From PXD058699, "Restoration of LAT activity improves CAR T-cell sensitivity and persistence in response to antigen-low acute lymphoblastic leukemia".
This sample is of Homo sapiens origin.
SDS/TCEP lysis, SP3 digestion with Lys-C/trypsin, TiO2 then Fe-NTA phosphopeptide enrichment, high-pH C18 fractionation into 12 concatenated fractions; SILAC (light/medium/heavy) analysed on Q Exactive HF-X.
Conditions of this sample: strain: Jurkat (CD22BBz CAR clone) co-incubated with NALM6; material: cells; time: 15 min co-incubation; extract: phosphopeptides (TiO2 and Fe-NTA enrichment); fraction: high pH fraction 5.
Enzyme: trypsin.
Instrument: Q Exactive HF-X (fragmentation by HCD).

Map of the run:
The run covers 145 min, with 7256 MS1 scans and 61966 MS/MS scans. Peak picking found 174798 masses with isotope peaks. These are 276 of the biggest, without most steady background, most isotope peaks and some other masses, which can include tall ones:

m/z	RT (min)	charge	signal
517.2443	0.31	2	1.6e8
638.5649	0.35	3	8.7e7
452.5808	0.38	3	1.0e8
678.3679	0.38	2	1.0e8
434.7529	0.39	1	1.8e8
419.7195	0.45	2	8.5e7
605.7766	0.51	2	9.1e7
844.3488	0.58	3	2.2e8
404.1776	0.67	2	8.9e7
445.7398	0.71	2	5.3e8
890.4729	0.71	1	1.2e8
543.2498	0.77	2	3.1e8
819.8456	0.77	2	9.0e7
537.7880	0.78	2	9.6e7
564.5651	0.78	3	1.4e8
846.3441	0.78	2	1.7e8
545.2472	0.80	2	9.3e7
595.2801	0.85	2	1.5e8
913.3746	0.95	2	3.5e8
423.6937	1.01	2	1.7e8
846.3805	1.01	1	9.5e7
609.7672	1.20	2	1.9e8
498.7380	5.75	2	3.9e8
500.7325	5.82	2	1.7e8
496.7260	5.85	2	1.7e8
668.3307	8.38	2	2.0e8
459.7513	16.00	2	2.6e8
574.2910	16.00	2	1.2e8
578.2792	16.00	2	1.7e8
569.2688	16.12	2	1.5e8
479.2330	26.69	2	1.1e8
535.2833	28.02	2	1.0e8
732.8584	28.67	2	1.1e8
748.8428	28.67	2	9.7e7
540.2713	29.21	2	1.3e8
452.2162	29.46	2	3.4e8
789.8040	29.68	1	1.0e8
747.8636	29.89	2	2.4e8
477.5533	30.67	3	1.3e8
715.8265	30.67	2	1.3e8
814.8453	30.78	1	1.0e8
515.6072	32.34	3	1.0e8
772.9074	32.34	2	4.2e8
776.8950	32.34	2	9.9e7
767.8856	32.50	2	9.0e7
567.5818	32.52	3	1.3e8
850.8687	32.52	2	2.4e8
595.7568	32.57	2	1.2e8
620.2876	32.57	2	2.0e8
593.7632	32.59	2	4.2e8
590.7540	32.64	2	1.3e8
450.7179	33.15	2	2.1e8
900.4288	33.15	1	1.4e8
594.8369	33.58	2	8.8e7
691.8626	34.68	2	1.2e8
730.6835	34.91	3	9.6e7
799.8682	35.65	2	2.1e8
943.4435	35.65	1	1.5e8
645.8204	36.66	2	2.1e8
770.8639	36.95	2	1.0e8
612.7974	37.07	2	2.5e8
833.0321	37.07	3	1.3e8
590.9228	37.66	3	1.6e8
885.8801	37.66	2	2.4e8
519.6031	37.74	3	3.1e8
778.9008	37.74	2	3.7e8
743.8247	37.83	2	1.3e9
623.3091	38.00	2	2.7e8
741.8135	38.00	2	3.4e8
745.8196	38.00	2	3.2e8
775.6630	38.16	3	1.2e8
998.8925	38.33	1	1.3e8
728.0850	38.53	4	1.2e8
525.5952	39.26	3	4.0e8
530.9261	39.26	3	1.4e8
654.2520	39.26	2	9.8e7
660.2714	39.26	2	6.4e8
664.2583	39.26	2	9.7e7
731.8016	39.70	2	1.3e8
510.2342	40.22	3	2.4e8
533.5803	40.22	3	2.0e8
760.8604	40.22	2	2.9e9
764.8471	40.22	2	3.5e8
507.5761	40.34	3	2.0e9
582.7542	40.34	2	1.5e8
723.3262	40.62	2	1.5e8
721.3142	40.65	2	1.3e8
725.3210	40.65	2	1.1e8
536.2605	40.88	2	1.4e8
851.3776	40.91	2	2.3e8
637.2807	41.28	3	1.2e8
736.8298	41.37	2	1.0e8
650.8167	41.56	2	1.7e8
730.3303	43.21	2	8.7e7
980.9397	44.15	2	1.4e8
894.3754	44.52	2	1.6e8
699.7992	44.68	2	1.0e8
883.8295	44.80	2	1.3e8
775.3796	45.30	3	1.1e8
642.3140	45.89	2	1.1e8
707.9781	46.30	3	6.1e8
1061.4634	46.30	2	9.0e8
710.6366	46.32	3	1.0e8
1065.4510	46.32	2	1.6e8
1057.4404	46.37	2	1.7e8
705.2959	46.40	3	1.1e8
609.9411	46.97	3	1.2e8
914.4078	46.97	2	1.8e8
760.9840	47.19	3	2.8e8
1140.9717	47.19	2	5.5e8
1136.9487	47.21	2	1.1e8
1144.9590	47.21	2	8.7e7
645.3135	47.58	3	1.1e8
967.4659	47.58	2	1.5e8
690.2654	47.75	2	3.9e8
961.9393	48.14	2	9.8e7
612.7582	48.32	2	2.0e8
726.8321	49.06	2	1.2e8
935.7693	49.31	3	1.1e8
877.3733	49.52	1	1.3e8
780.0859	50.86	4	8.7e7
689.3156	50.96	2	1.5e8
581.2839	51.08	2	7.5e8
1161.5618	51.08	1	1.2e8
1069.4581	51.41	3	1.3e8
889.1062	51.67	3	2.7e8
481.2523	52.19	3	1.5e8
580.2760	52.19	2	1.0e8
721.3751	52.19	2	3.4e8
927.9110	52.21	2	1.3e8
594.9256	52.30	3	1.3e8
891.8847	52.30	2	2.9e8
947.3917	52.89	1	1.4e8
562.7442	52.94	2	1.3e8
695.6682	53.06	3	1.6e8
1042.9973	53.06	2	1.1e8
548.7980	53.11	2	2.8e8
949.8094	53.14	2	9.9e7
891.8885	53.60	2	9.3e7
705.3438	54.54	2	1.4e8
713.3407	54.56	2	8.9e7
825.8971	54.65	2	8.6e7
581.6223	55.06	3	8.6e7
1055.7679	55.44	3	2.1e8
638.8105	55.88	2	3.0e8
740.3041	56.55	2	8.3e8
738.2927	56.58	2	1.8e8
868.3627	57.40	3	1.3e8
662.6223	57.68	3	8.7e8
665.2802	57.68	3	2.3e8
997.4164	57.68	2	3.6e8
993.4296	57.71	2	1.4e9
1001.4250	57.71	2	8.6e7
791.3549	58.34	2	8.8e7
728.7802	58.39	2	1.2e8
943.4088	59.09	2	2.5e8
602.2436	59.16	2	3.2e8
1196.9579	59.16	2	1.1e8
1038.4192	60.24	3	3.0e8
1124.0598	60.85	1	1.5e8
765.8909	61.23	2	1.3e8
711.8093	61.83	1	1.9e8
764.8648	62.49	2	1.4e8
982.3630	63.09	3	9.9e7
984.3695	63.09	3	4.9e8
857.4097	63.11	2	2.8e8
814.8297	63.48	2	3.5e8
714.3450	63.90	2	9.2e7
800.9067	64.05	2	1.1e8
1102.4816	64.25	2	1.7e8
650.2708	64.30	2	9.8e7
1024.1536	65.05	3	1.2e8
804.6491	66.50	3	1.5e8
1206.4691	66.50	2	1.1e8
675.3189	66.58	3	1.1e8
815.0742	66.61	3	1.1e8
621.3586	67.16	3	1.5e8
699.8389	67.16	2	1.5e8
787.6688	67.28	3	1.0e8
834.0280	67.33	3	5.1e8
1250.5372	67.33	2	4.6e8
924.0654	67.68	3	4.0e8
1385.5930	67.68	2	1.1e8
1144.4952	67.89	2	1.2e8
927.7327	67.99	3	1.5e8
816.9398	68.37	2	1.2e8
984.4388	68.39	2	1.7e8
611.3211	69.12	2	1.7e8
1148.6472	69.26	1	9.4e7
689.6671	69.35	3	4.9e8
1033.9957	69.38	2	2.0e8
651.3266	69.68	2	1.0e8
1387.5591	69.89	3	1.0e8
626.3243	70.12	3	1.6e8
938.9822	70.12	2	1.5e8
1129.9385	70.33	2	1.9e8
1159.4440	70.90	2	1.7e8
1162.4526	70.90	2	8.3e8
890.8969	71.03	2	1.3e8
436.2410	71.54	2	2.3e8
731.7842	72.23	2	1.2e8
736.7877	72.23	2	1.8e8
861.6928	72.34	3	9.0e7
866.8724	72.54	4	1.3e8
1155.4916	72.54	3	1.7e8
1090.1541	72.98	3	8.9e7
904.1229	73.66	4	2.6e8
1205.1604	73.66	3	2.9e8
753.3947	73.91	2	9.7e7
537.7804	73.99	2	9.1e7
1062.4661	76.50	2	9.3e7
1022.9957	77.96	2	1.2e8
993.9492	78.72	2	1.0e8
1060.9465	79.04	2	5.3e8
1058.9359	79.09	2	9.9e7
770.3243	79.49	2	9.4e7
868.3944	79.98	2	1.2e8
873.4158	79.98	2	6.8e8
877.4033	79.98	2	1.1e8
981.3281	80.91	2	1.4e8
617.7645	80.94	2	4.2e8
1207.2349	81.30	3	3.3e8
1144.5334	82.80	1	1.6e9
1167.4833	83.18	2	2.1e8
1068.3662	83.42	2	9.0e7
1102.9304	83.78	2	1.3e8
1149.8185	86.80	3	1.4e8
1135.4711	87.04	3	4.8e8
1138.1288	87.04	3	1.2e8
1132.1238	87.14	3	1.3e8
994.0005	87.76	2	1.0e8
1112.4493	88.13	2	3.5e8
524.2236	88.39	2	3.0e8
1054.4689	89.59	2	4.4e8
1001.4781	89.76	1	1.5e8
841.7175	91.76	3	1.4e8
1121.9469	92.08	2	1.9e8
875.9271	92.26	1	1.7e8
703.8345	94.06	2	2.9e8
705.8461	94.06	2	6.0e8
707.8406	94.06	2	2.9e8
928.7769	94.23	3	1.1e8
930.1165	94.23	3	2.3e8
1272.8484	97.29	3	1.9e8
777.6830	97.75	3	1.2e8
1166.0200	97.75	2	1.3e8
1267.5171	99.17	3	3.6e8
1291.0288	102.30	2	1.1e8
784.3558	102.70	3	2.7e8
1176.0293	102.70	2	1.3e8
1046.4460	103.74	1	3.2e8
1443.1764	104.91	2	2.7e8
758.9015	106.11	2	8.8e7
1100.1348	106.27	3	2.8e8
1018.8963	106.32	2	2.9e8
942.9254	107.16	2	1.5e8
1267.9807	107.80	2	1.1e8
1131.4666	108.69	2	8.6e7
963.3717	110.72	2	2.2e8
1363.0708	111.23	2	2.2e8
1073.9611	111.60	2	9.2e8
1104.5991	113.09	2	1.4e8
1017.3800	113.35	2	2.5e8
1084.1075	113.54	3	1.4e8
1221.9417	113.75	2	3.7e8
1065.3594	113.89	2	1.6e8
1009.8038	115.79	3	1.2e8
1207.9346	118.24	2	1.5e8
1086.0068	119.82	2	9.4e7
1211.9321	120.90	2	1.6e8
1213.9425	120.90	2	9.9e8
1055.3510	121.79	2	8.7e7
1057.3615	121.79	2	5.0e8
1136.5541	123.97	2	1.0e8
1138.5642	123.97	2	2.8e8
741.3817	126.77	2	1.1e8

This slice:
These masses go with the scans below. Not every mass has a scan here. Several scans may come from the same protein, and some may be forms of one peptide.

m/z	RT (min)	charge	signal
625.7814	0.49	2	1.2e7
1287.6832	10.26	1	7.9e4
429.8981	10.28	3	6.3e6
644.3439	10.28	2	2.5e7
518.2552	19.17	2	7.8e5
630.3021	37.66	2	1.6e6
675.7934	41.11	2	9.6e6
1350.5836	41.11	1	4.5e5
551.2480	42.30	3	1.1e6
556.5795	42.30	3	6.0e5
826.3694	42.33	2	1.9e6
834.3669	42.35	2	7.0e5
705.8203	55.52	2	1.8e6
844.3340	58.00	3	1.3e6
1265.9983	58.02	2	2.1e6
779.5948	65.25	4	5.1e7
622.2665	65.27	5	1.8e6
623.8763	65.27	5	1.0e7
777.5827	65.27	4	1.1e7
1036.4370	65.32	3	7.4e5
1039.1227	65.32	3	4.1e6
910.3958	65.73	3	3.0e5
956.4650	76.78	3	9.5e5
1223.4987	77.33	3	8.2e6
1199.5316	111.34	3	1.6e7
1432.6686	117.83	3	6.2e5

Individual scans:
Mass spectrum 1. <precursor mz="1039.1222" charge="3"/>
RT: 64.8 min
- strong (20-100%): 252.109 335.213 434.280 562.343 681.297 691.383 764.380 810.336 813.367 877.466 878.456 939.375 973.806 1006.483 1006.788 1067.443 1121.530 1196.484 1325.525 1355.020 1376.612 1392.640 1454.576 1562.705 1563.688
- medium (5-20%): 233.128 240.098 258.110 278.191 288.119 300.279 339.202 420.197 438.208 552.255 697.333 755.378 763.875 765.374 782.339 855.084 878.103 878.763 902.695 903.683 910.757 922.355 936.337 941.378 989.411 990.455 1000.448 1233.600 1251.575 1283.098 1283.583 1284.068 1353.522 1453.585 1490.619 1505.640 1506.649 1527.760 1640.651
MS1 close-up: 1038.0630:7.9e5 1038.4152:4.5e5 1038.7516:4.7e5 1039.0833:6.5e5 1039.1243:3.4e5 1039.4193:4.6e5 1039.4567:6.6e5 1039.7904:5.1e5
Suggested sequence: TGEPS[Phospho]PPHDILHEPPDVVS[Phospho]DDEK[Label:2H(4)]DHGK[Label:2H(4)]
Confidence in the match: 50%
From: RalA-binding protein 1 (RALBP1, Q15311), if the peptide is right
Peak annotations:
288.119 b3
681.297 b12^2
764.380 y14-H3PO4^2
813.367 y14^2
990.455 b18-H2O^2
1233.600 y22-H3PO4^2
1392.640 b13-H3PO4
1490.619 b13
1527.760 y14-H3PO4

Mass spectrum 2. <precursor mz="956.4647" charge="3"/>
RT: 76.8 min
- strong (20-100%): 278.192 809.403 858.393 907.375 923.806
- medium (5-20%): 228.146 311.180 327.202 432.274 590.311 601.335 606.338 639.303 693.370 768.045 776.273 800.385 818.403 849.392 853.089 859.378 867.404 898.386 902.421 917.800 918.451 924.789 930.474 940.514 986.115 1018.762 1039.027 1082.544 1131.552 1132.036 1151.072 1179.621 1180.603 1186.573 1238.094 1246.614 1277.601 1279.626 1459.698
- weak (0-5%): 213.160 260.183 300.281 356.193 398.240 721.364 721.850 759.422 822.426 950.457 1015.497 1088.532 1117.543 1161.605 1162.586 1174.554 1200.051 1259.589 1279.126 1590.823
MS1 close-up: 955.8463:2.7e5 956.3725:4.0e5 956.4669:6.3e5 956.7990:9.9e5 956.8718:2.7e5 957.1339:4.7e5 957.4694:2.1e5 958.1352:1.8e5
Suggested sequence: VINAAHSFYNGTTTLPISDEDR[Label:13C(6)]T[Phospho]PR[Label:13C(6)]
Confidence in the match: 80%
Other contenders: VINAAHSFYNGTTTLPIS[Phospho]DEDR[Label:13C(6)]TPR[Label:13C(6)] 10%
From: GMP synthase [glutamine-hydrolyzing] (GMPS, P49915)
Peak annotations (top candidate):
213.160 b2
260.183 y2-H2O
278.192 y2
327.202 b3
398.240 b4
590.311 y10-H3PO4^2
606.338 b6
639.303 y10^2
693.370 b7
822.426 b8-H2O
867.404 y15-NH3^2
923.806 precursor-H3PO4^3
950.457 precursor-H2O^3
1039.027 y18-H3PO4^2
1117.543 b10
1151.072 y20-H3PO4^2
1174.554 b11
1179.621 y10-H3PO4
1200.051 y20^2
1246.614 b23-H3PO4^2
1259.589 y10-H2O
1277.601 y10
1279.126 y23-H3PO4^2
1279.626 y23-H3PO4^2+i
1459.698 b14-H2O

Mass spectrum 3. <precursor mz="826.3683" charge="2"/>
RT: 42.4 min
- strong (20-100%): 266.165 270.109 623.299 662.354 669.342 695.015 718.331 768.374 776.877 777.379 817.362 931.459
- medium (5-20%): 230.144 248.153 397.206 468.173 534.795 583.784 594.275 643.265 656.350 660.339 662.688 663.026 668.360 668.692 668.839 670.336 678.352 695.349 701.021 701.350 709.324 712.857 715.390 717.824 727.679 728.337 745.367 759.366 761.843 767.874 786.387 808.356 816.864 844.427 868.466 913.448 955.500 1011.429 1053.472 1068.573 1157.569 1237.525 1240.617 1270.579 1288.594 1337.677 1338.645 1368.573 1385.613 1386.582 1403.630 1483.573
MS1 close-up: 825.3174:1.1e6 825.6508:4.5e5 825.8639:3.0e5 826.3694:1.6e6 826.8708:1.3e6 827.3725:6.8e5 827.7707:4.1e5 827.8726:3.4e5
Suggested sequence: ESPGDLTR[Label:13C(6)]S[Phospho]PEMDK[Label:2H(4)]
Confidence in the match: 95%
From: Zinc finger ZZ-type and EF-hand domain-containing protein 1 (ZZEF1, O43149)
Peak annotations:
248.153 y2-H2O
266.165 y2
270.109 PGD internal
397.206 y3
468.173 b5-H2O
534.795 y9-H3PO4^2
583.784 y9^2
623.299 y5
669.342 y12-H3PO4^2
709.324 y12-H2O^2
712.857 y13-H3PO4^2
718.331 y12^2
761.843 y13^2
777.379 precursor-H3PO4^2
817.362 precursor-H2O^2
844.427 b8-H2O
931.459 b9-H3PO4
955.500 y8-H3PO4
1011.429 b9-H2O
1053.472 y8
1068.573 y9-H3PO4
1157.569 b11-H3PO4
1237.525 b11-H2O
1240.617 y11-H3PO4
1288.594 b12-H3PO4
1337.677 y12-H3PO4
1368.573 b12-H2O
1386.582 b12
1403.630 b13-H3PO4
1483.573 b13-H2O

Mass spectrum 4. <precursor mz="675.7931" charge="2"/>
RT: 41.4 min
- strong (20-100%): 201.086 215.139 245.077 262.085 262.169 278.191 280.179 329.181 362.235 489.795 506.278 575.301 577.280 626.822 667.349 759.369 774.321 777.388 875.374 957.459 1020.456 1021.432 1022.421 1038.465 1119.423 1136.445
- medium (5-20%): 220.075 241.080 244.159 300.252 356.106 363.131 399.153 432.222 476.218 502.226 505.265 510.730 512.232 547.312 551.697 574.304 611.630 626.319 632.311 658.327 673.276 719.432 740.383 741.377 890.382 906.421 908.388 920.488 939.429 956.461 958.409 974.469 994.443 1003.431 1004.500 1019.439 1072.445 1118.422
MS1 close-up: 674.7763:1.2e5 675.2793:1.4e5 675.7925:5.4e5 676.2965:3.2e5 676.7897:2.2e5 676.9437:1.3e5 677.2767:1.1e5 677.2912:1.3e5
Suggested sequence: TLNM[Oxidation]TTS[Phospho]PEEK[Label:2H(4)]
Confidence in the match: 99%
From: GMP synthase [glutamine-hydrolyzing] (GMPS, P49915)
Peak annotations:
215.139 b2
262.169 y2-H2O
280.179 y2
329.181 b3
363.131 NM[Oxidation]T internal
476.218 b4
506.278 y4
575.301 y5-H3PO4
673.276 y5
774.321 y6
777.388 y7-H3PO4
875.374 y7
958.409 y8-CH4SO
1022.421 y8
1038.465 y9-H3PO4
1072.445 y9-CH4SO
1118.422 y9-H2O
1119.423 y9-NH3
1136.445 y9

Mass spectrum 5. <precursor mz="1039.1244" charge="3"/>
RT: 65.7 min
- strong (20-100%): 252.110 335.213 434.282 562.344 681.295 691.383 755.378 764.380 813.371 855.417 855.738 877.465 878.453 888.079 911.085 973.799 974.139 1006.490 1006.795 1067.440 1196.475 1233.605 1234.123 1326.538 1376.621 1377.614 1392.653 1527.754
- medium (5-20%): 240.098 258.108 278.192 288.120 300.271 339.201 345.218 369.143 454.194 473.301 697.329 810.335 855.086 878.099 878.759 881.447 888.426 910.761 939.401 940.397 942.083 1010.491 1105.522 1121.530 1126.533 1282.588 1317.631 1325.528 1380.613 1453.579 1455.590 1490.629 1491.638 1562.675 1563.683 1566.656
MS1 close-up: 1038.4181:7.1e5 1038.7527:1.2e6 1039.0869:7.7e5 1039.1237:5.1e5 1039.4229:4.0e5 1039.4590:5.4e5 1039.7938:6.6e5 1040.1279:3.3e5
Suggested sequence: TGEPS[Phospho]PPHDILHEPPDVVS[Phospho]DDEK[Label:2H(4)]DHGK[Label:2H(4)]
Confidence in the match: 60%
From: RalA-binding protein 1 (RALBP1, Q15311), if the peptide is right
Peak annotations:
288.120 b3
345.218 y3
454.194 b5-H3PO4
681.295 b12^2
764.380 y14-H3PO4^2
813.371 y14^2
1126.533 b11-H3PO4
1233.605 y22-H3PO4^2
1282.588 y22^2
1392.653 b13-H3PO4
1490.629 b13
1491.638 b13+i
1527.754 y14-H3PO4

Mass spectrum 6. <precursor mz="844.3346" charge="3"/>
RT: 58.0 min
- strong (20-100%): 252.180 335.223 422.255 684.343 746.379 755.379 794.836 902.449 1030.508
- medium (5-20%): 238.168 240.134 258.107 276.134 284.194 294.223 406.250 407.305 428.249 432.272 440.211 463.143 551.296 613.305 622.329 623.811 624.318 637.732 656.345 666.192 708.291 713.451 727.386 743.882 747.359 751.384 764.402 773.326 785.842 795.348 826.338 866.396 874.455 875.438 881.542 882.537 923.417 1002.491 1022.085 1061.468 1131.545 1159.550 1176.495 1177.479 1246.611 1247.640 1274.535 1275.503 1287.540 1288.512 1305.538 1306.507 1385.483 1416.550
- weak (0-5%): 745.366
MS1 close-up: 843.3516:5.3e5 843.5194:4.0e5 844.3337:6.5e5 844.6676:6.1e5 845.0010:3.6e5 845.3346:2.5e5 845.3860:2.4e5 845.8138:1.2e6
Suggested sequence: R[Label:13C(6)]TEGYAAFQEDS[Phospho]S[Phospho]GDEAESPSK[Label:2H(4)]
Confidence in the match: 99%
From: RalA-binding protein 1 (RALBP1, Q15311)
Peak annotations:
238.168 y2
258.107 QE internal
276.134 FQ internal
335.223 y3
422.255 y4
551.296 y5
613.305 b5
622.329 y6
656.345 a6
684.343 b6
727.386 a7
751.384 y7
755.379 b7
866.396 y8
874.455 a8
902.449 b8
923.417 y9
1030.508 b9
1159.550 b10

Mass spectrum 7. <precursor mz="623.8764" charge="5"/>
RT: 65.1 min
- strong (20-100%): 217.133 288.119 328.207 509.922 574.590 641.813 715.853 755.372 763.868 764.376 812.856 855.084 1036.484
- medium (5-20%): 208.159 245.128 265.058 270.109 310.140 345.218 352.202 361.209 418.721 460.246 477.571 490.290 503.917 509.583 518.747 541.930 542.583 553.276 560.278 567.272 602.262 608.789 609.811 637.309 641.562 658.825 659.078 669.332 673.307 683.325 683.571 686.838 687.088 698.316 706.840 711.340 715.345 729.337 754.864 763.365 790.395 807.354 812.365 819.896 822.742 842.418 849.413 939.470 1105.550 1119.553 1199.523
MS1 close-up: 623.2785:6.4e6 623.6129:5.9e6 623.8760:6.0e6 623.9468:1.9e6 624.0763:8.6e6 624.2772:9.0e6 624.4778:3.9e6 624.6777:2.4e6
Suggested sequence: TGEPS[Phospho]PPHDILHEPPDVVS[Phospho]DDEK[Label:2H(4)]DHGK[Label:2H(4)]
Confidence in the match: 90%
From: RalA-binding protein 1 (RALBP1, Q15311)
Peak annotations:
208.159 y2
270.109 b3-H2O
288.119 b3
310.140 PPD internal
345.218 y3
352.202 y6-H2O^2
361.209 y6^2
418.721 y7^2
460.246 y4
542.583 y14^3
560.278 y10-H3PO4^2
609.811 y11-H3PO4^2
715.853 y13-H3PO4^2
764.376 y14-H3PO4^2
1119.553 y10-H3PO4
1199.523 y10-H2O

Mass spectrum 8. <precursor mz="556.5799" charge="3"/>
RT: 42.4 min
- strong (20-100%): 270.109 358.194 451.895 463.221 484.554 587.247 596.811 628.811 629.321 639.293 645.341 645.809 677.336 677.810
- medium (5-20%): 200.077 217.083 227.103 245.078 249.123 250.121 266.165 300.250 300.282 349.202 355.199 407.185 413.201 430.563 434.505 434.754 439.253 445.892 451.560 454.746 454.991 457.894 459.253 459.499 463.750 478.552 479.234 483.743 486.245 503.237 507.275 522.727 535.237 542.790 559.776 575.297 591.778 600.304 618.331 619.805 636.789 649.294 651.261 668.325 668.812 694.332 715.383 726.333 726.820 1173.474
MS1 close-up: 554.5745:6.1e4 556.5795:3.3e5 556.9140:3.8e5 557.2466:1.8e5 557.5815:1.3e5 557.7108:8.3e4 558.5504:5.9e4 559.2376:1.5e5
Relative to scan 3, this peptide measures about 16.00 Da heavier. The peaks in common include that scan's y2. Moved by the same mass, divided by the ion's charge: scan 3's y3 to 413.201, y5 to 639.293, y9^2 to 591.778, y12^2 to 726.333.
Suggested sequence: ESPGDLTR[Label:13C(6)]S[Phospho]PEM[Oxidation]DK[Label:2H(4)]
Confidence in the match: 90%
Other contenders: ESPGDLT[Phospho]R[Label:13C(6)]SPEM[Oxidation]DK[Label:2H(4)] 10%
From: Zinc finger ZZ-type and EF-hand domain-containing protein 1 (ZZEF1, O43149)
Peak annotations (top candidate):
217.083 b2
266.165 y2
270.109 PGD internal
349.202 y3-CH4SO
413.201 y3
484.554 y12^3
486.245 y8-H3PO4^2
503.237 y8-CH4SO^2
535.237 y8^2
542.790 y9-H3PO4^2
559.776 y9-CH4SO^2
575.297 y5-CH4SO
591.778 y9^2
600.304 y10-H3PO4^2
628.811 y11-H3PO4^2
639.293 y5
645.809 y11-CH4SO^2
649.294 y10^2
677.336 y12-H3PO4^2
677.810 y11^2
694.332 y12-CH4SO^2
726.333 y12^2

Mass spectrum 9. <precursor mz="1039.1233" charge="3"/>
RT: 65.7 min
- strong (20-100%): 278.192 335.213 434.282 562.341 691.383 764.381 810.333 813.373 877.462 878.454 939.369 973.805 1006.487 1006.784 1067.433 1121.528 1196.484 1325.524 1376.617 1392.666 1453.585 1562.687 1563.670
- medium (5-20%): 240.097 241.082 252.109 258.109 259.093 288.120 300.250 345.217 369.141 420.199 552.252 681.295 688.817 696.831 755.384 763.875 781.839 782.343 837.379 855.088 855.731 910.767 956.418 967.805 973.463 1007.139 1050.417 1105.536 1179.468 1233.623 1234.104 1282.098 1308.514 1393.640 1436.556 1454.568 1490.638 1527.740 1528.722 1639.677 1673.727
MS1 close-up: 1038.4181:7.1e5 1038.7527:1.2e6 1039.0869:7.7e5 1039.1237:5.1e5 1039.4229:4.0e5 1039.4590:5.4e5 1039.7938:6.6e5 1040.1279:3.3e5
Suggested sequence: TGEPS[Phospho]PPHDILHEPPDVVS[Phospho]DDEK[Label:2H(4)]DHGK[Label:2H(4)]
Confidence in the match: 60%
From: RalA-binding protein 1 (RALBP1, Q15311), if the peptide is right
Peak annotations:
288.120 b3
345.217 y3
681.295 b12^2
696.831 b13-H3PO4^2
764.381 y14-H3PO4^2
813.373 y14^2
1233.623 y22-H3PO4^2
1392.666 b13-H3PO4
1490.638 b13
1527.740 y14-H3PO4

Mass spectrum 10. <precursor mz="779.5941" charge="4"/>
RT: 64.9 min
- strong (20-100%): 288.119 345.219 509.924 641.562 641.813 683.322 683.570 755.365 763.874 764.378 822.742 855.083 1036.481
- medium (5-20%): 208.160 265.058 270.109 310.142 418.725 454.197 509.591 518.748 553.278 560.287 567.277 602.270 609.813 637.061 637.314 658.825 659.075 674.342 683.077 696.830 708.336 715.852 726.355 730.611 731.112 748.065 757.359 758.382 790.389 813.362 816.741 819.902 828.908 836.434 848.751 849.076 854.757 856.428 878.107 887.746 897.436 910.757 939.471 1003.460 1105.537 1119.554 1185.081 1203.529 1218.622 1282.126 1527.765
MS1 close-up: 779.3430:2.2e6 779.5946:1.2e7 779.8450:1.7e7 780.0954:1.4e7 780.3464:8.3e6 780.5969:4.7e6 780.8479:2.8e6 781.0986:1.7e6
The same neutral mass as scan 7, at another charge and at about the same time. Shared peaks include that scan's b3, y2, y3 and y7^2.
Suggested sequence: TGEPS[Phospho]PPHDILHEPPDVVS[Phospho]DDEK[Label:2H(4)]DHGK[Label:2H(4)]
Confidence in the match: 90%
From: RalA-binding protein 1 (RALBP1, Q15311)
Peak annotations:
208.160 y2
270.109 b3-H2O
288.119 b3
310.142 PPD internal
345.219 y3
418.725 y7^2
454.197 b5-H3PO4
560.287 y10-H3PO4^2
609.813 y11-H3PO4^2
696.830 b13-H3PO4^2
715.852 y13-H3PO4^2
764.378 y14-H3PO4^2
813.362 y14^2
828.908 y15-H3PO4^2
836.434 y7
897.436 y16-H3PO4^2
1119.554 y10-H3PO4
1185.081 y21-H3PO4^2
1218.622 y11-H3PO4
1527.765 y14-H3PO4

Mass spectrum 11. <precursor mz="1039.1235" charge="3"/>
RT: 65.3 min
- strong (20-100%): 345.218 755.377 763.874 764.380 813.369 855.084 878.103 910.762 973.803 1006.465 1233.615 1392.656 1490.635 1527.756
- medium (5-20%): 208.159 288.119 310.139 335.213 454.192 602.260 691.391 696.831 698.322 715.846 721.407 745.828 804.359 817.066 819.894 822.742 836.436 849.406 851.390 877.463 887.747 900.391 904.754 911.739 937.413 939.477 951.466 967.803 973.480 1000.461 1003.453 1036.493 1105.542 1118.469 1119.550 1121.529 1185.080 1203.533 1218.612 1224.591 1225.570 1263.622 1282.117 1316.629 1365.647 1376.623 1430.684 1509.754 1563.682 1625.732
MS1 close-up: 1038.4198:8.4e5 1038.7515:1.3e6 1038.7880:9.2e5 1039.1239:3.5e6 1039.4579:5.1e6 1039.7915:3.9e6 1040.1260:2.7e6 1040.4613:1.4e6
Same neutral mass as scan 10, at another charge and at about the same time. Recurring here: scan 10's b3, y2, y3, y7 and y14^2.
Suggested sequence: TGEPS[Phospho]PPHDILHEPPDVVS[Phospho]DDEK[Label:2H(4)]DHGK[Label:2H(4)]
Confidence in the match: 99%
From: RalA-binding protein 1 (RALBP1, Q15311)
Peak annotations:
208.159 y2
288.119 b3
310.139 PPD internal
345.218 y3
454.192 b5-H3PO4
696.831 b13-H3PO4^2
715.846 y13-H3PO4^2
721.407 y6
745.828 b13^2
764.380 y14-H3PO4^2
804.359 y14-H2O^2
813.369 y14^2
836.436 y7
851.390 b16-H3PO4^2
900.391 b16^2
937.413 y16-H2O^2
951.466 y8
1006.465 precursor-H3PO4^3
1118.469 y9
1119.550 y10-H3PO4
1185.080 y21-H3PO4^2
1218.612 y11-H3PO4
1225.570 y21-NH3^2
1233.615 y22-H3PO4^2
1263.622 b12-H3PO4
1365.647 y24-H3PO4^2
1392.656 b13-H3PO4
1430.684 y13-H3PO4
1490.635 b13
1527.756 y14-H3PO4
1625.732 y14

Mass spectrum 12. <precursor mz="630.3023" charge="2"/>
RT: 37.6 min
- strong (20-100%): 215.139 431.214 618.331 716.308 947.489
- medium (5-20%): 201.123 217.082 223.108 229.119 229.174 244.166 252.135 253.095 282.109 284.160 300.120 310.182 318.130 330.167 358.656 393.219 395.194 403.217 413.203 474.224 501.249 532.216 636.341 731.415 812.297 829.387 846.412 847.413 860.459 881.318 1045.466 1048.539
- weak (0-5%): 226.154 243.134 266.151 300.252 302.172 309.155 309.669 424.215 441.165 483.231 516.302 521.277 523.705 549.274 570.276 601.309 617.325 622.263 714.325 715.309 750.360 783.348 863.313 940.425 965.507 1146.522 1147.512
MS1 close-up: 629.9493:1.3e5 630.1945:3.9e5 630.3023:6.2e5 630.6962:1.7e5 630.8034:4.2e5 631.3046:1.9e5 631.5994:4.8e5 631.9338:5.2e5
Suggested sequence: ITSEIPQT[Phospho]ER[Label:13C(6)]
Confidence in the match: 99%
From: SAP domain-containing ribonucleoprotein (SARNP, P82979)
Peak annotations:
215.139 b2
217.082 SE internal
243.134 EI internal
284.160 b3-H2O
300.120 TSE-H2O internal
302.172 b3
309.669 y5-H3PO4^2
310.182 y2
318.130 TSE internal
330.167 SEI internal
358.656 y5^2
393.219 y3-H3PO4
403.217 a4
413.203 b4-H2O
431.214 b4
521.277 y4-H3PO4
618.331 y5-H3PO4
716.308 y5
731.415 y6-H3PO4
829.387 y6
860.459 y7-H3PO4
940.425 y7-H2O
947.489 y8-H3PO4
1045.466 y8
1048.539 y9-H3PO4
1146.522 y9

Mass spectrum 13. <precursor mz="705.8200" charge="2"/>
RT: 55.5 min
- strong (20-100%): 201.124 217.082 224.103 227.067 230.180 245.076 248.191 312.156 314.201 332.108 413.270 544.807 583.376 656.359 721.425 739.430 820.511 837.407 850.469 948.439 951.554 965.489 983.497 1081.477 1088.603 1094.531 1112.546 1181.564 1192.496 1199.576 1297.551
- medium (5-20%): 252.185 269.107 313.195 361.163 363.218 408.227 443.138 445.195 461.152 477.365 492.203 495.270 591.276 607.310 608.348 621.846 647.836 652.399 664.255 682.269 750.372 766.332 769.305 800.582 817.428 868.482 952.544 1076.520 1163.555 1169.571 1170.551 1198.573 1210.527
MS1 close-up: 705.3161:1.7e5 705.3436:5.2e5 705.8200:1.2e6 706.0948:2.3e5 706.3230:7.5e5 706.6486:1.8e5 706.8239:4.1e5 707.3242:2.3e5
Suggested sequence: ISEDESS[Phospho]GLVYK[Label:2H(4)]
Confidence in the match: 98%
From: Bridge-like lipid transfer protein family member 3B (BLTP3B, A0JNW5)
Peak annotations:
201.124 b2
217.082 SE internal
227.067 ED-H2O internal
245.076 ED internal
312.156 b3-H2O
314.201 y2
332.108 SED internal
413.270 y3
445.195 b4
461.152 SEDE internal
583.376 y5
652.399 y6-H3PO4
739.430 y7-H3PO4
750.372 y6
837.407 y7
948.439 y8-H2O
983.497 y9-H3PO4
1081.477 y9
1112.546 y10-H3PO4
1199.576 y11-H3PO4
1210.527 y10
1297.551 y11

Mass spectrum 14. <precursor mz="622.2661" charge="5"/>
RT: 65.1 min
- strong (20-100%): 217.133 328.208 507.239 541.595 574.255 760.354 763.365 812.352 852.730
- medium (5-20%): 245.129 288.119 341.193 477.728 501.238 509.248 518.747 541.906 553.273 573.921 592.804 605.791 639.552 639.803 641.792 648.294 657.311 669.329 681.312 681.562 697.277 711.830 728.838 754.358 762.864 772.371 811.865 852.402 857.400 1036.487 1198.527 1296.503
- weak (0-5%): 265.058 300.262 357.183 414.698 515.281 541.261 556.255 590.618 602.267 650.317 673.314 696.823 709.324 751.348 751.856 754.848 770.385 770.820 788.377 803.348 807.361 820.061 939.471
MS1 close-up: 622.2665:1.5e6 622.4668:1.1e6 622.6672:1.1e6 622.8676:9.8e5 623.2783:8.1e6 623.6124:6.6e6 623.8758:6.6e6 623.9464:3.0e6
Compared with scan 7, this peptide measures about 8.05 Da lighter. Recurring here: scan 7's b3. Moved by the same mass, divided by the ion's charge: that scan's y6^2 to 357.183, y7^2 to 414.698.
Suggested sequence: TGEPS[Phospho]PPHDILHEPPDVVS[Phospho]DDEKDHGK
Confidence in the match: 90%
From: RalA-binding protein 1 (RALBP1, Q15311)
Peak annotations:
288.119 b3
341.193 y3
357.183 y6^2
414.698 y7^2
507.239 b10-H3PO4^2
556.255 y10-H3PO4^2
605.791 y11-H3PO4^2
648.294 b7-H3PO4
696.823 b13-H3PO4^2
711.830 y13-H3PO4^2
760.354 y14-H3PO4^2
852.730 y22^3

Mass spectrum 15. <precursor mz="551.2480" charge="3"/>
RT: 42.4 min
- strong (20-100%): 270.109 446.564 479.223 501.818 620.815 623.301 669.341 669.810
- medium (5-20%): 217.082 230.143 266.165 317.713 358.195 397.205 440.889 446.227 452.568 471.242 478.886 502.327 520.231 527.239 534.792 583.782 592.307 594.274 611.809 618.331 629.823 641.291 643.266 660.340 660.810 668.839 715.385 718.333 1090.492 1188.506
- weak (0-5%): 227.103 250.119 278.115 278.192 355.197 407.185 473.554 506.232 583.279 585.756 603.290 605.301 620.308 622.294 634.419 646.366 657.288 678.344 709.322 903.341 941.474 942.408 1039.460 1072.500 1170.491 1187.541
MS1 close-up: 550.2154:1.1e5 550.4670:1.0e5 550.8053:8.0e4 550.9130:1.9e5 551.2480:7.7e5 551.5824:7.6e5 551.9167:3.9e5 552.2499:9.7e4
The same neutral mass as scan 3, at another charge and at about the same time. Recurring here: scan 3's y2, y3, y5, y9^2 and y12^2.
Suggested sequence: ESPGDLTR[Label:13C(6)]S[Phospho]PEMDK[Label:2H(4)]
Confidence in the match: 85%
Other contenders: ESPGDLT[Phospho]R[Label:13C(6)]SPEMDK[Label:2H(4)] 10%
From: Zinc finger ZZ-type and EF-hand domain-containing protein 1 (ZZEF1, O43149)
Peak annotations (top candidate):
217.082 b2
266.165 y2
270.109 PGD internal
397.205 y3
479.223 y12^3
527.239 y8^2
534.792 y9-H3PO4^2
583.782 y9^2
592.307 y10-H3PO4^2
620.815 y11-H3PO4^2
623.301 y5
641.291 y10^2
646.366 PGDLTR[Label:13C(6)] internal
660.810 y11-H2O^2
669.341 y12-H3PO4^2
669.810 y11^2
709.322 y12-H2O^2
718.333 y12^2

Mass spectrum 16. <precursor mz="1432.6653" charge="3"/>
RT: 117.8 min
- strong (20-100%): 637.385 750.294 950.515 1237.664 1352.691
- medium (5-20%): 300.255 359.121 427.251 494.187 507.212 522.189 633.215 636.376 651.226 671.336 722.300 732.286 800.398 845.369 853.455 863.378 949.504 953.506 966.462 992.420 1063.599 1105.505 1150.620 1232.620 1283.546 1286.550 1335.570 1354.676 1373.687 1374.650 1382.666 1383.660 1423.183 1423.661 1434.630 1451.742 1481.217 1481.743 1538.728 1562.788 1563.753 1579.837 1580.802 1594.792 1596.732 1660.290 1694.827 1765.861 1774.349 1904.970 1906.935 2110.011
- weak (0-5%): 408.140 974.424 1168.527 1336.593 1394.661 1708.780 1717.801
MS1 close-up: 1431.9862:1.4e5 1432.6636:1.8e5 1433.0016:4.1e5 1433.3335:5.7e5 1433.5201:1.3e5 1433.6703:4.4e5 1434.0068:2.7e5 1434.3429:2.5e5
Suggested sequence: AGDDYEVLELDDVPK[Label:2H(4)]ENSSGSS[Phospho]PLDQVDSSLPSEPIFEK[Label:2H(4)]
Confidence in the match: 55%
Other contenders: AGDDYEVLELDDVPK[Label:2H(4)]ENS[Phospho]SGSSPLDQVDSSLPSEPIFEK[Label:2H(4)] 15%; AGDDYEVLELDDVPK[Label:2H(4)]ENSS[Phospho]GSSPLDQVDSSLPSEPIFEK[Label:2H(4)] 15%; AGDDYEVLELDDVPK[Label:2H(4)]ENSSGS[Phospho]SPLDQVDSSLPSEPIFEK[Label:2H(4)] 15%
From: E3 ubiquitin-protein ligase Praja-2 (PJA2, O43164)
Peak annotations (top candidate):
359.121 b4
408.140 DYE internal
427.251 y3
494.187 a5
507.212 DYEV internal
522.189 b5
633.215 b6-H2O
637.385 y5
651.226 b6
671.336 PSEPIF internal
722.300 a7
732.286 b7-H2O
750.294 b7
845.369 b8-H2O
853.455 y7
863.378 b8
950.515 y8
992.420 b9
1063.599 y9
1105.505 b10
1150.620 y10
1237.664 y11
1335.570 b12
1352.691 y12
1374.650 y25-NH3^2
1423.183 y26-NH3^2
1423.661 b27-H3PO4^2
1434.630 b13
1451.742 y13
1481.217 y27^2
1538.728 y28^2
1562.788 y14-NH3
1694.827 y15
1708.780 y31-NH3^2
1904.970 y17

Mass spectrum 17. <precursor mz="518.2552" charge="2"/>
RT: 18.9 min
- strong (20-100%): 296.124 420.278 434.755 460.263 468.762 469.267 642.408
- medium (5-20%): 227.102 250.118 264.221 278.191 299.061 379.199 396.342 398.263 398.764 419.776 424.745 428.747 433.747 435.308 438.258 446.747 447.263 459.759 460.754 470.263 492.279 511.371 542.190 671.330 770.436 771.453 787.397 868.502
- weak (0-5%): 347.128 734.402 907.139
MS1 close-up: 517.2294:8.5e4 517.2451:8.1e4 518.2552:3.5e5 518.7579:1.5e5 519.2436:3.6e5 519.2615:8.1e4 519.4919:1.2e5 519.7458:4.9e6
Suggested sequence: S[Phospho]PEMDK[Label:2H(4)]LK[Label:2H(4)]
Confidence in the match: 99%
From: Zinc finger ZZ-type and EF-hand domain-containing protein 1 (ZZEF1, O43149)
Peak annotations:
227.102 PE internal
264.221 y2
296.124 b3-H3PO4
396.342 y3
434.755 y7^2
469.267 precursor-H3PO4^2
492.279 MDK[Label:2H(4)]L internal
511.371 y4
542.190 b5-H3PO4
642.408 y5
771.453 y6
787.397 b7-H3PO4
868.502 y7

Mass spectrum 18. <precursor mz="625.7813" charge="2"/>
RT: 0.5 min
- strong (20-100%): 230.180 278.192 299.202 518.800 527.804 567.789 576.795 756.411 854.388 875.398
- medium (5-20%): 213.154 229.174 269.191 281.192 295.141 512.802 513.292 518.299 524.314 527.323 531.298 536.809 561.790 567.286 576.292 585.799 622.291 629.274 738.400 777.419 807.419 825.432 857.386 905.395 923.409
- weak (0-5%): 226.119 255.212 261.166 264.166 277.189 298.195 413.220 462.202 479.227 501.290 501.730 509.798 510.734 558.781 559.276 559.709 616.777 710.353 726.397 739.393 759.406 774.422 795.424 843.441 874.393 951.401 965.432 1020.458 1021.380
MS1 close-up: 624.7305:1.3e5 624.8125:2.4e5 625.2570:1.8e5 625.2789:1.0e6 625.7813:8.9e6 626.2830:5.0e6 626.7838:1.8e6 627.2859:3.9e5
Suggested sequence: K[Label:2H(4)]PS[Phospho]PQPSS[Phospho]PR[Label:13C(6)]
Confidence in the match: 95%
From: Cyclin-K (CCNK, O75909)
Peak annotations:
213.154 b2-NH3
226.119 PQ internal
230.180 b2
261.166 y2-NH3
278.192 y2
299.202 b3-H3PO4
510.734 y9-H3PO4^2
524.314 b5-H3PO4
531.298 y5-H3PO4
576.795 precursor-H3PO4^2
616.777 precursor-H2O^2
622.291 b5
629.274 y5
756.411 y7-H3PO4
854.388 y7
875.398 b8-H3PO4
923.409 y8-H3PO4
1020.458 y9-H3PO4
1021.380 y8

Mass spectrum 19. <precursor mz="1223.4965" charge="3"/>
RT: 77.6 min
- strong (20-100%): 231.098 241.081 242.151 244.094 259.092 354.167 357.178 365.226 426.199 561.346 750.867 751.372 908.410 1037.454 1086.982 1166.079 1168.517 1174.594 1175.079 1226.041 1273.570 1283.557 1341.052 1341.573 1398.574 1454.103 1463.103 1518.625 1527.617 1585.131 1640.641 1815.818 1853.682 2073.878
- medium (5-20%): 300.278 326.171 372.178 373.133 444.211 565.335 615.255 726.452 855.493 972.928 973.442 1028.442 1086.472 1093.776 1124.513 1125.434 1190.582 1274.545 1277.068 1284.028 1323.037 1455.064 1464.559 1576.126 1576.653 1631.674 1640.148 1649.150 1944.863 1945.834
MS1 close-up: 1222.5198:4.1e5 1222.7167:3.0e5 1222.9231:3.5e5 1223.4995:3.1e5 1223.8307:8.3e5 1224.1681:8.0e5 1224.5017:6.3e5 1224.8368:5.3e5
Suggested sequence: EEIQDEEDDDDYVEEGEEEEEEEEGGLR[Label:13C(6)]GEK[Label:2H(4)]
Confidence in the match: 99%
From: Acidic leucine-rich nuclear phosphoprotein 32 family member E (ANP32E, Q9BTT0)
Peak annotations:
231.098 a2
241.081 b2-H2O
242.151 IQ internal
244.094 QD internal
259.092 b2
354.167 b3-H2O
357.178 IQD internal
372.178 b3
373.133 QDE internal
615.255 b5
726.452 y7
750.867 y13^2
751.372 y13^2+i
855.493 y8
908.410 y16^2
972.928 y17^2
1028.442 y18-H2O^2
1037.454 y18^2
1086.982 y19^2
1168.517 y20^2
1226.041 y21^2
1274.545 y22-H2O^2
1283.557 y22^2
1341.052 y23^2
1398.574 y24^2
1454.103 y25-H2O^2
1463.103 y25^2
1518.625 y26-H2O^2
1527.617 y26^2
1576.126 y27-H2O^2
1585.131 y27^2
1640.148 y28-H2O^2
1640.641 y28-NH3^2
1649.150 y28^2
1815.818 y16
1853.682 b15
1944.863 y17
2073.878 y18

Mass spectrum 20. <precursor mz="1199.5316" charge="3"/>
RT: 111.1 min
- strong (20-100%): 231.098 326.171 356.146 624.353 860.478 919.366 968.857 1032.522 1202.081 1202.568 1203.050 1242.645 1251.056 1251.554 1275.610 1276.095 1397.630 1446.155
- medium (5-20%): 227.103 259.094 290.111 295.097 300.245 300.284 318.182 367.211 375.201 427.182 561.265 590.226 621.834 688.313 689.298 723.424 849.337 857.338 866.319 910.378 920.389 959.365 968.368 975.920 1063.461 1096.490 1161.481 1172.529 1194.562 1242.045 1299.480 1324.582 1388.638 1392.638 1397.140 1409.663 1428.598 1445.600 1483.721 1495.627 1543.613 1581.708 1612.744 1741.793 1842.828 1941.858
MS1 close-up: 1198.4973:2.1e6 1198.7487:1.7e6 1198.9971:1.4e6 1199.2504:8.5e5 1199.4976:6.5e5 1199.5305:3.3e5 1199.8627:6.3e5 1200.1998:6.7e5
Suggested sequence: GSYNGQVGWFPSNYVTEEGDS[Phospho]PLGDHVGSLSEK[Label:2H(4)]
Confidence in the match: 90%
From: SH2/SH3 adapter protein NCK1 (NCK1, P16333)
Peak annotations:
231.098 TE internal
259.094 EE internal
290.111 b3-H2O
367.211 y3
561.265 PSNYV internal
590.226 b6-NH3
621.834 y12^2
624.353 y6
688.313 b7-H2O
689.298 b7-NH3
723.424 y7
860.478 y8
920.389 y17^2
1032.522 y10
1096.490 b10
1202.081 y23-H3PO4^2
1242.045 y23-H2O^2
1242.645 y12
1251.056 y23^2
1251.554 y23^2+i
1275.610 y24-H3PO4^2
1324.582 y24^2
1392.638 y13-NH3
1397.140 y26-H3PO4^2
1409.663 y13
1428.598 b26-H2O^2
1446.155 y26^2
1483.721 y15-H3PO4
1581.708 y15
1612.744 y16-H3PO4
1741.793 y17-H3PO4

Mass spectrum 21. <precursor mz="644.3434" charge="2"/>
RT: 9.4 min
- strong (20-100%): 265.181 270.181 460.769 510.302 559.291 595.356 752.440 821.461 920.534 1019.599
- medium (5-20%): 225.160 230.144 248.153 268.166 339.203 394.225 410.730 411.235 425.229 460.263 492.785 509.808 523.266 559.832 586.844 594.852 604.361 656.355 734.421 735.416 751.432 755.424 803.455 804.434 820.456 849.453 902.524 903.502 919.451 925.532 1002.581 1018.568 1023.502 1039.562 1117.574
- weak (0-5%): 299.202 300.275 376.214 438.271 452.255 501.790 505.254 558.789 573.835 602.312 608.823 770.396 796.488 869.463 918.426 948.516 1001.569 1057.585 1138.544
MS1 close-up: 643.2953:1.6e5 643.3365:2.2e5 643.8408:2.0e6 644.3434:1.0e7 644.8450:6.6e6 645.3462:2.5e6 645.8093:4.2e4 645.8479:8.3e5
Suggested sequence: AVVVS[Phospho]PK[Label:2H(4)]EENK[Label:2H(4)]
Confidence in the match: 99%
From: Cyclin-K (CCNK, O75909)
Peak annotations:
248.153 y2-NH3
265.181 y2
270.181 b3
376.214 y3-H2O
394.225 y3
411.235 y7-H3PO4^2
438.271 b5-H3PO4
460.769 y8-H3PO4^2
505.254 y4-H2O
510.302 y9-H3PO4^2
523.266 y4
559.291 y9^2
559.832 y10-H3PO4^2
595.356 precursor-H3PO4^2
602.312 PK[Label:2H(4)]EEN internal
608.823 y10^2
734.421 y6-H2O
735.416 y6-NH3
752.440 y6
796.488 b8-H3PO4
821.461 y7-H3PO4
920.534 y8-H3PO4
925.532 b9-H3PO4
1019.599 y9-H3PO4
1023.502 b9
1039.562 b10-H3PO4
1117.574 y9

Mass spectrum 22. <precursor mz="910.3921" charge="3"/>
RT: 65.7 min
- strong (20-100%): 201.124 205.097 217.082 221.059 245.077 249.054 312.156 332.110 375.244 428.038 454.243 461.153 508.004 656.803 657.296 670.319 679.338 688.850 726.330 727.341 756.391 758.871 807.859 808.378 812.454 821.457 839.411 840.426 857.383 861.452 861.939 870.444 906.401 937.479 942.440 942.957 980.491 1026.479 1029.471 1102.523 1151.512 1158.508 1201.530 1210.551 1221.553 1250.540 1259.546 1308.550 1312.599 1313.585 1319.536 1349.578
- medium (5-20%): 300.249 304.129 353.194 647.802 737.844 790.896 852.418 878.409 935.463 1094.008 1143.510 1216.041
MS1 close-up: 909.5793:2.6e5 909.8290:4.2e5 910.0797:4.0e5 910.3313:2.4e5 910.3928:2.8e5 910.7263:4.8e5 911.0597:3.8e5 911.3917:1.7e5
Suggested sequence: ISEDESSGLVYK[Label:2H(4)]S[Phospho]GS[Phospho]GEIGSETSDK[Label:2H(4)]
Confidence in the match: 99%
From: Bridge-like lipid transfer protein family member 3B (BLTP3B, A0JNW5)
Peak annotations:
201.124 b2
312.156 b3-H2O
332.110 SED internal
353.194 y3
454.243 y4
461.153 SEDE internal
670.319 y6
726.330 y14-H3PO4^2
727.341 y7
807.859 y15-H3PO4^2
840.426 y8
857.383 y16-H3PO4^2
906.401 y16^2
942.440 y18-H3PO4^2
1026.479 y10
1029.471 y20-H3PO4^2
1094.008 y21-H3PO4^2
1151.512 y22-H3PO4^2
1216.041 y23-H3PO4^2
1259.546 y24-H3PO4^2
1308.550 y24^2
1319.536 y13-H3PO4

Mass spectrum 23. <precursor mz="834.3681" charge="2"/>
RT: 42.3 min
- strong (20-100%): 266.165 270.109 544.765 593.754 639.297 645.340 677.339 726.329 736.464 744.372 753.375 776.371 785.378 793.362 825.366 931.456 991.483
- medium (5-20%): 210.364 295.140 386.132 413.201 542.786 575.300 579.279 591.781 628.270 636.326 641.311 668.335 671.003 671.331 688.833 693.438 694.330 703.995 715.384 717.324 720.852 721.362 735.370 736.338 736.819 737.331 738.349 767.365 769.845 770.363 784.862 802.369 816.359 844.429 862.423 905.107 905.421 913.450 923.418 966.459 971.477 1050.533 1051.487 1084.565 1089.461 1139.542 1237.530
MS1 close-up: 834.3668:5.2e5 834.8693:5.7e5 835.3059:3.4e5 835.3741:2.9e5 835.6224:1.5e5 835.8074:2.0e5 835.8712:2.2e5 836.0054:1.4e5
The same neutral mass as scan 8, in a different charge state and at about the same time. The peaks in common include that scan's y2, y3, y5, y9^2 and y12^2.
Suggested sequence: ESPGDLTR[Label:13C(6)]S[Phospho]PEM[Oxidation]DK[Label:2H(4)]
Confidence in the match: 99%
From: Zinc finger ZZ-type and EF-hand domain-containing protein 1 (ZZEF1, O43149)
Peak annotations:
266.165 y2
270.109 PGD internal
413.201 y3
542.786 y9-H3PO4^2
575.300 y5-CH4SO
579.279 b11-H3PO4^2
591.781 y9^2
628.270 b11^2
639.297 y5
677.339 y12-H3PO4^2
694.330 y12-CH4SO^2
717.324 y12-H2O^2
720.852 y13-H3PO4^2
726.329 y12^2
769.845 y13^2
785.378 precursor-H3PO4^2
802.369 precursor-CH4SO^2
825.366 precursor-H2O^2
844.429 b8-H2O
931.456 b9-H3PO4
1084.565 y9-H3PO4
1237.530 b11-H2O

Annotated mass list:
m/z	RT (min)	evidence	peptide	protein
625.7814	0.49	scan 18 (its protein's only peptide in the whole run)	K[Label:2H(4)]PS[Phospho]PQPSS[Phospho]PR[Label:13C(6)]	CCNK (rests on one peptide)
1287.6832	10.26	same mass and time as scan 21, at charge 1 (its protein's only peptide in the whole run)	AVVVS[Phospho]PK[Label:2H(4)]EENK[Label:2H(4)]	CCNK (rests on one peptide)
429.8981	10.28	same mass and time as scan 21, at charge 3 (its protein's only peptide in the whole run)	AVVVS[Phospho]PK[Label:2H(4)]EENK[Label:2H(4)]	CCNK (rests on one peptide)
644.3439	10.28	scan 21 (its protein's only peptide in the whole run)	AVVVS[Phospho]PK[Label:2H(4)]EENK[Label:2H(4)]	CCNK (rests on one peptide)
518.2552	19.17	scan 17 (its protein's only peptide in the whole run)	S[Phospho]PEMDK[Label:2H(4)]LK[Label:2H(4)]	ZZEF1 (rests on one peptide)
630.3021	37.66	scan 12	ITSEIPQT[Phospho]ER[Label:13C(6)]	SARNP
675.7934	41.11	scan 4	TLNM[Oxidation]TTS[Phospho]PEEK[Label:2H(4)]	GMPS
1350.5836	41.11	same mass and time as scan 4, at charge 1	TLNM[Oxidation]TTS[Phospho]PEEK[Label:2H(4)]	GMPS
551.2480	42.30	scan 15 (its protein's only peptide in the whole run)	ESPGDLTR[Label:13C(6)]S[Phospho]PEMDK[Label:2H(4)] (site uncertain)	ZZEF1 (rests on one peptide)
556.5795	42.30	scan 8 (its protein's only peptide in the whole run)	ESPGDLTR[Label:13C(6)]S[Phospho]PEM[Oxidation]DK[Label:2H(4)] (site uncertain)	ZZEF1 (rests on one peptide)
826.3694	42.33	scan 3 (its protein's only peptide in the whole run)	ESPGDLTR[Label:13C(6)]S[Phospho]PEMDK[Label:2H(4)]	ZZEF1 (rests on one peptide)
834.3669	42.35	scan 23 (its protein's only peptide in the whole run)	ESPGDLTR[Label:13C(6)]S[Phospho]PEM[Oxidation]DK[Label:2H(4)]	ZZEF1 (rests on one peptide)
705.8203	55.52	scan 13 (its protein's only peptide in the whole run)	ISEDESS[Phospho]GLVYK[Label:2H(4)]	BLTP3B (rests on one peptide)
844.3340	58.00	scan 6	R[Label:13C(6)]TEGYAAFQEDS[Phospho]S[Phospho]GDEAESPSK[Label:2H(4)]	RALBP1
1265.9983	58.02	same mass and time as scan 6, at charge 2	R[Label:13C(6)]TEGYAAFQEDS[Phospho]S[Phospho]GDEAESPSK[Label:2H(4)]	RALBP1
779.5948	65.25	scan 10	TGEPS[Phospho]PPHDILHEPPDVVS[Phospho]DDEK[Label:2H(4)]DHGK[Label:2H(4)]	RALBP1
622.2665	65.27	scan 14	TGEPS[Phospho]PPHDILHEPPDVVS[Phospho]DDEKDHGK	RALBP1
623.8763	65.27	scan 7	TGEPS[Phospho]PPHDILHEPPDVVS[Phospho]DDEK[Label:2H(4)]DHGK[Label:2H(4)]	RALBP1
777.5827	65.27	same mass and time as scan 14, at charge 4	TGEPS[Phospho]PPHDILHEPPDVVS[Phospho]DDEKDHGK	RALBP1
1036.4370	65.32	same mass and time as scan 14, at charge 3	TGEPS[Phospho]PPHDILHEPPDVVS[Phospho]DDEKDHGK	RALBP1
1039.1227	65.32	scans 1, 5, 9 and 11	TGEPS[Phospho]PPHDILHEPPDVVS[Phospho]DDEK[Label:2H(4)]DHGK[Label:2H(4)]	RALBP1
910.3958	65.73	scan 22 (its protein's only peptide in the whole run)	ISEDESSGLVYK[Label:2H(4)]S[Phospho]GS[Phospho]GEIGSETSDK[Label:2H(4)]	BLTP3B (rests on one peptide)
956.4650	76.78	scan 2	VINAAHSFYNGTTTLPISDEDR[Label:13C(6)]T[Phospho]PR[Label:13C(6)] (site uncertain)	GMPS
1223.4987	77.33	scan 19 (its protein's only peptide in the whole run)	EEIQDEEDDDDYVEEGEEEEEEEEGGLR[Label:13C(6)]GEK[Label:2H(4)]	ANP32E (rests on one peptide)
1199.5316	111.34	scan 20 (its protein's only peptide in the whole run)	GSYNGQVGWFPSNYVTEEGDS[Phospho]PLGDHVGSLSEK[Label:2H(4)]	NCK1 (rests on one peptide)
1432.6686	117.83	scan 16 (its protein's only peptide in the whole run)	AGDDYEVLELDDVPK[Label:2H(4)]ENSSGSS[Phospho]PLDQVDSSLPSEPIFEK[Label:2H(4)] (site uncertain)	PJA2 (rests on one peptide)

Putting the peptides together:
- Scans 2 and 4: 2 peptides of GMP synthase [glutamine-hydrolyzing] (GMPS, P49915). These scans cover residues 296-320 and 326-336 of its 693 residues.
- Scans 3, 8, 15, 17 and 23: 2 peptides of Zinc finger ZZ-type and EF-hand domain-containing protein 1 (ZZEF1, O43149). These scans cover residues 232-247 of its 2961 residues.
- Scans 6, 7, 10, 11 and 14: 2 peptides of RalA-binding protein 1 (RALBP1, Q15311). These scans cover residues 44-70 and 81-102 of its 655 residues. Scans 1, 5 and 9 may belong here too.
- Scans 13 and 22: 2 peptides of Bridge-like lipid transfer protein family member 3B (BLTP3B, A0JNW5). These scans cover residues 975-999 of its 1464 residues.
- Scans 18 and 21: 2 peptides of Cyclin-K (CCNK, O75909). These scans cover residues 322-331 and 336-346 of its 580 residues.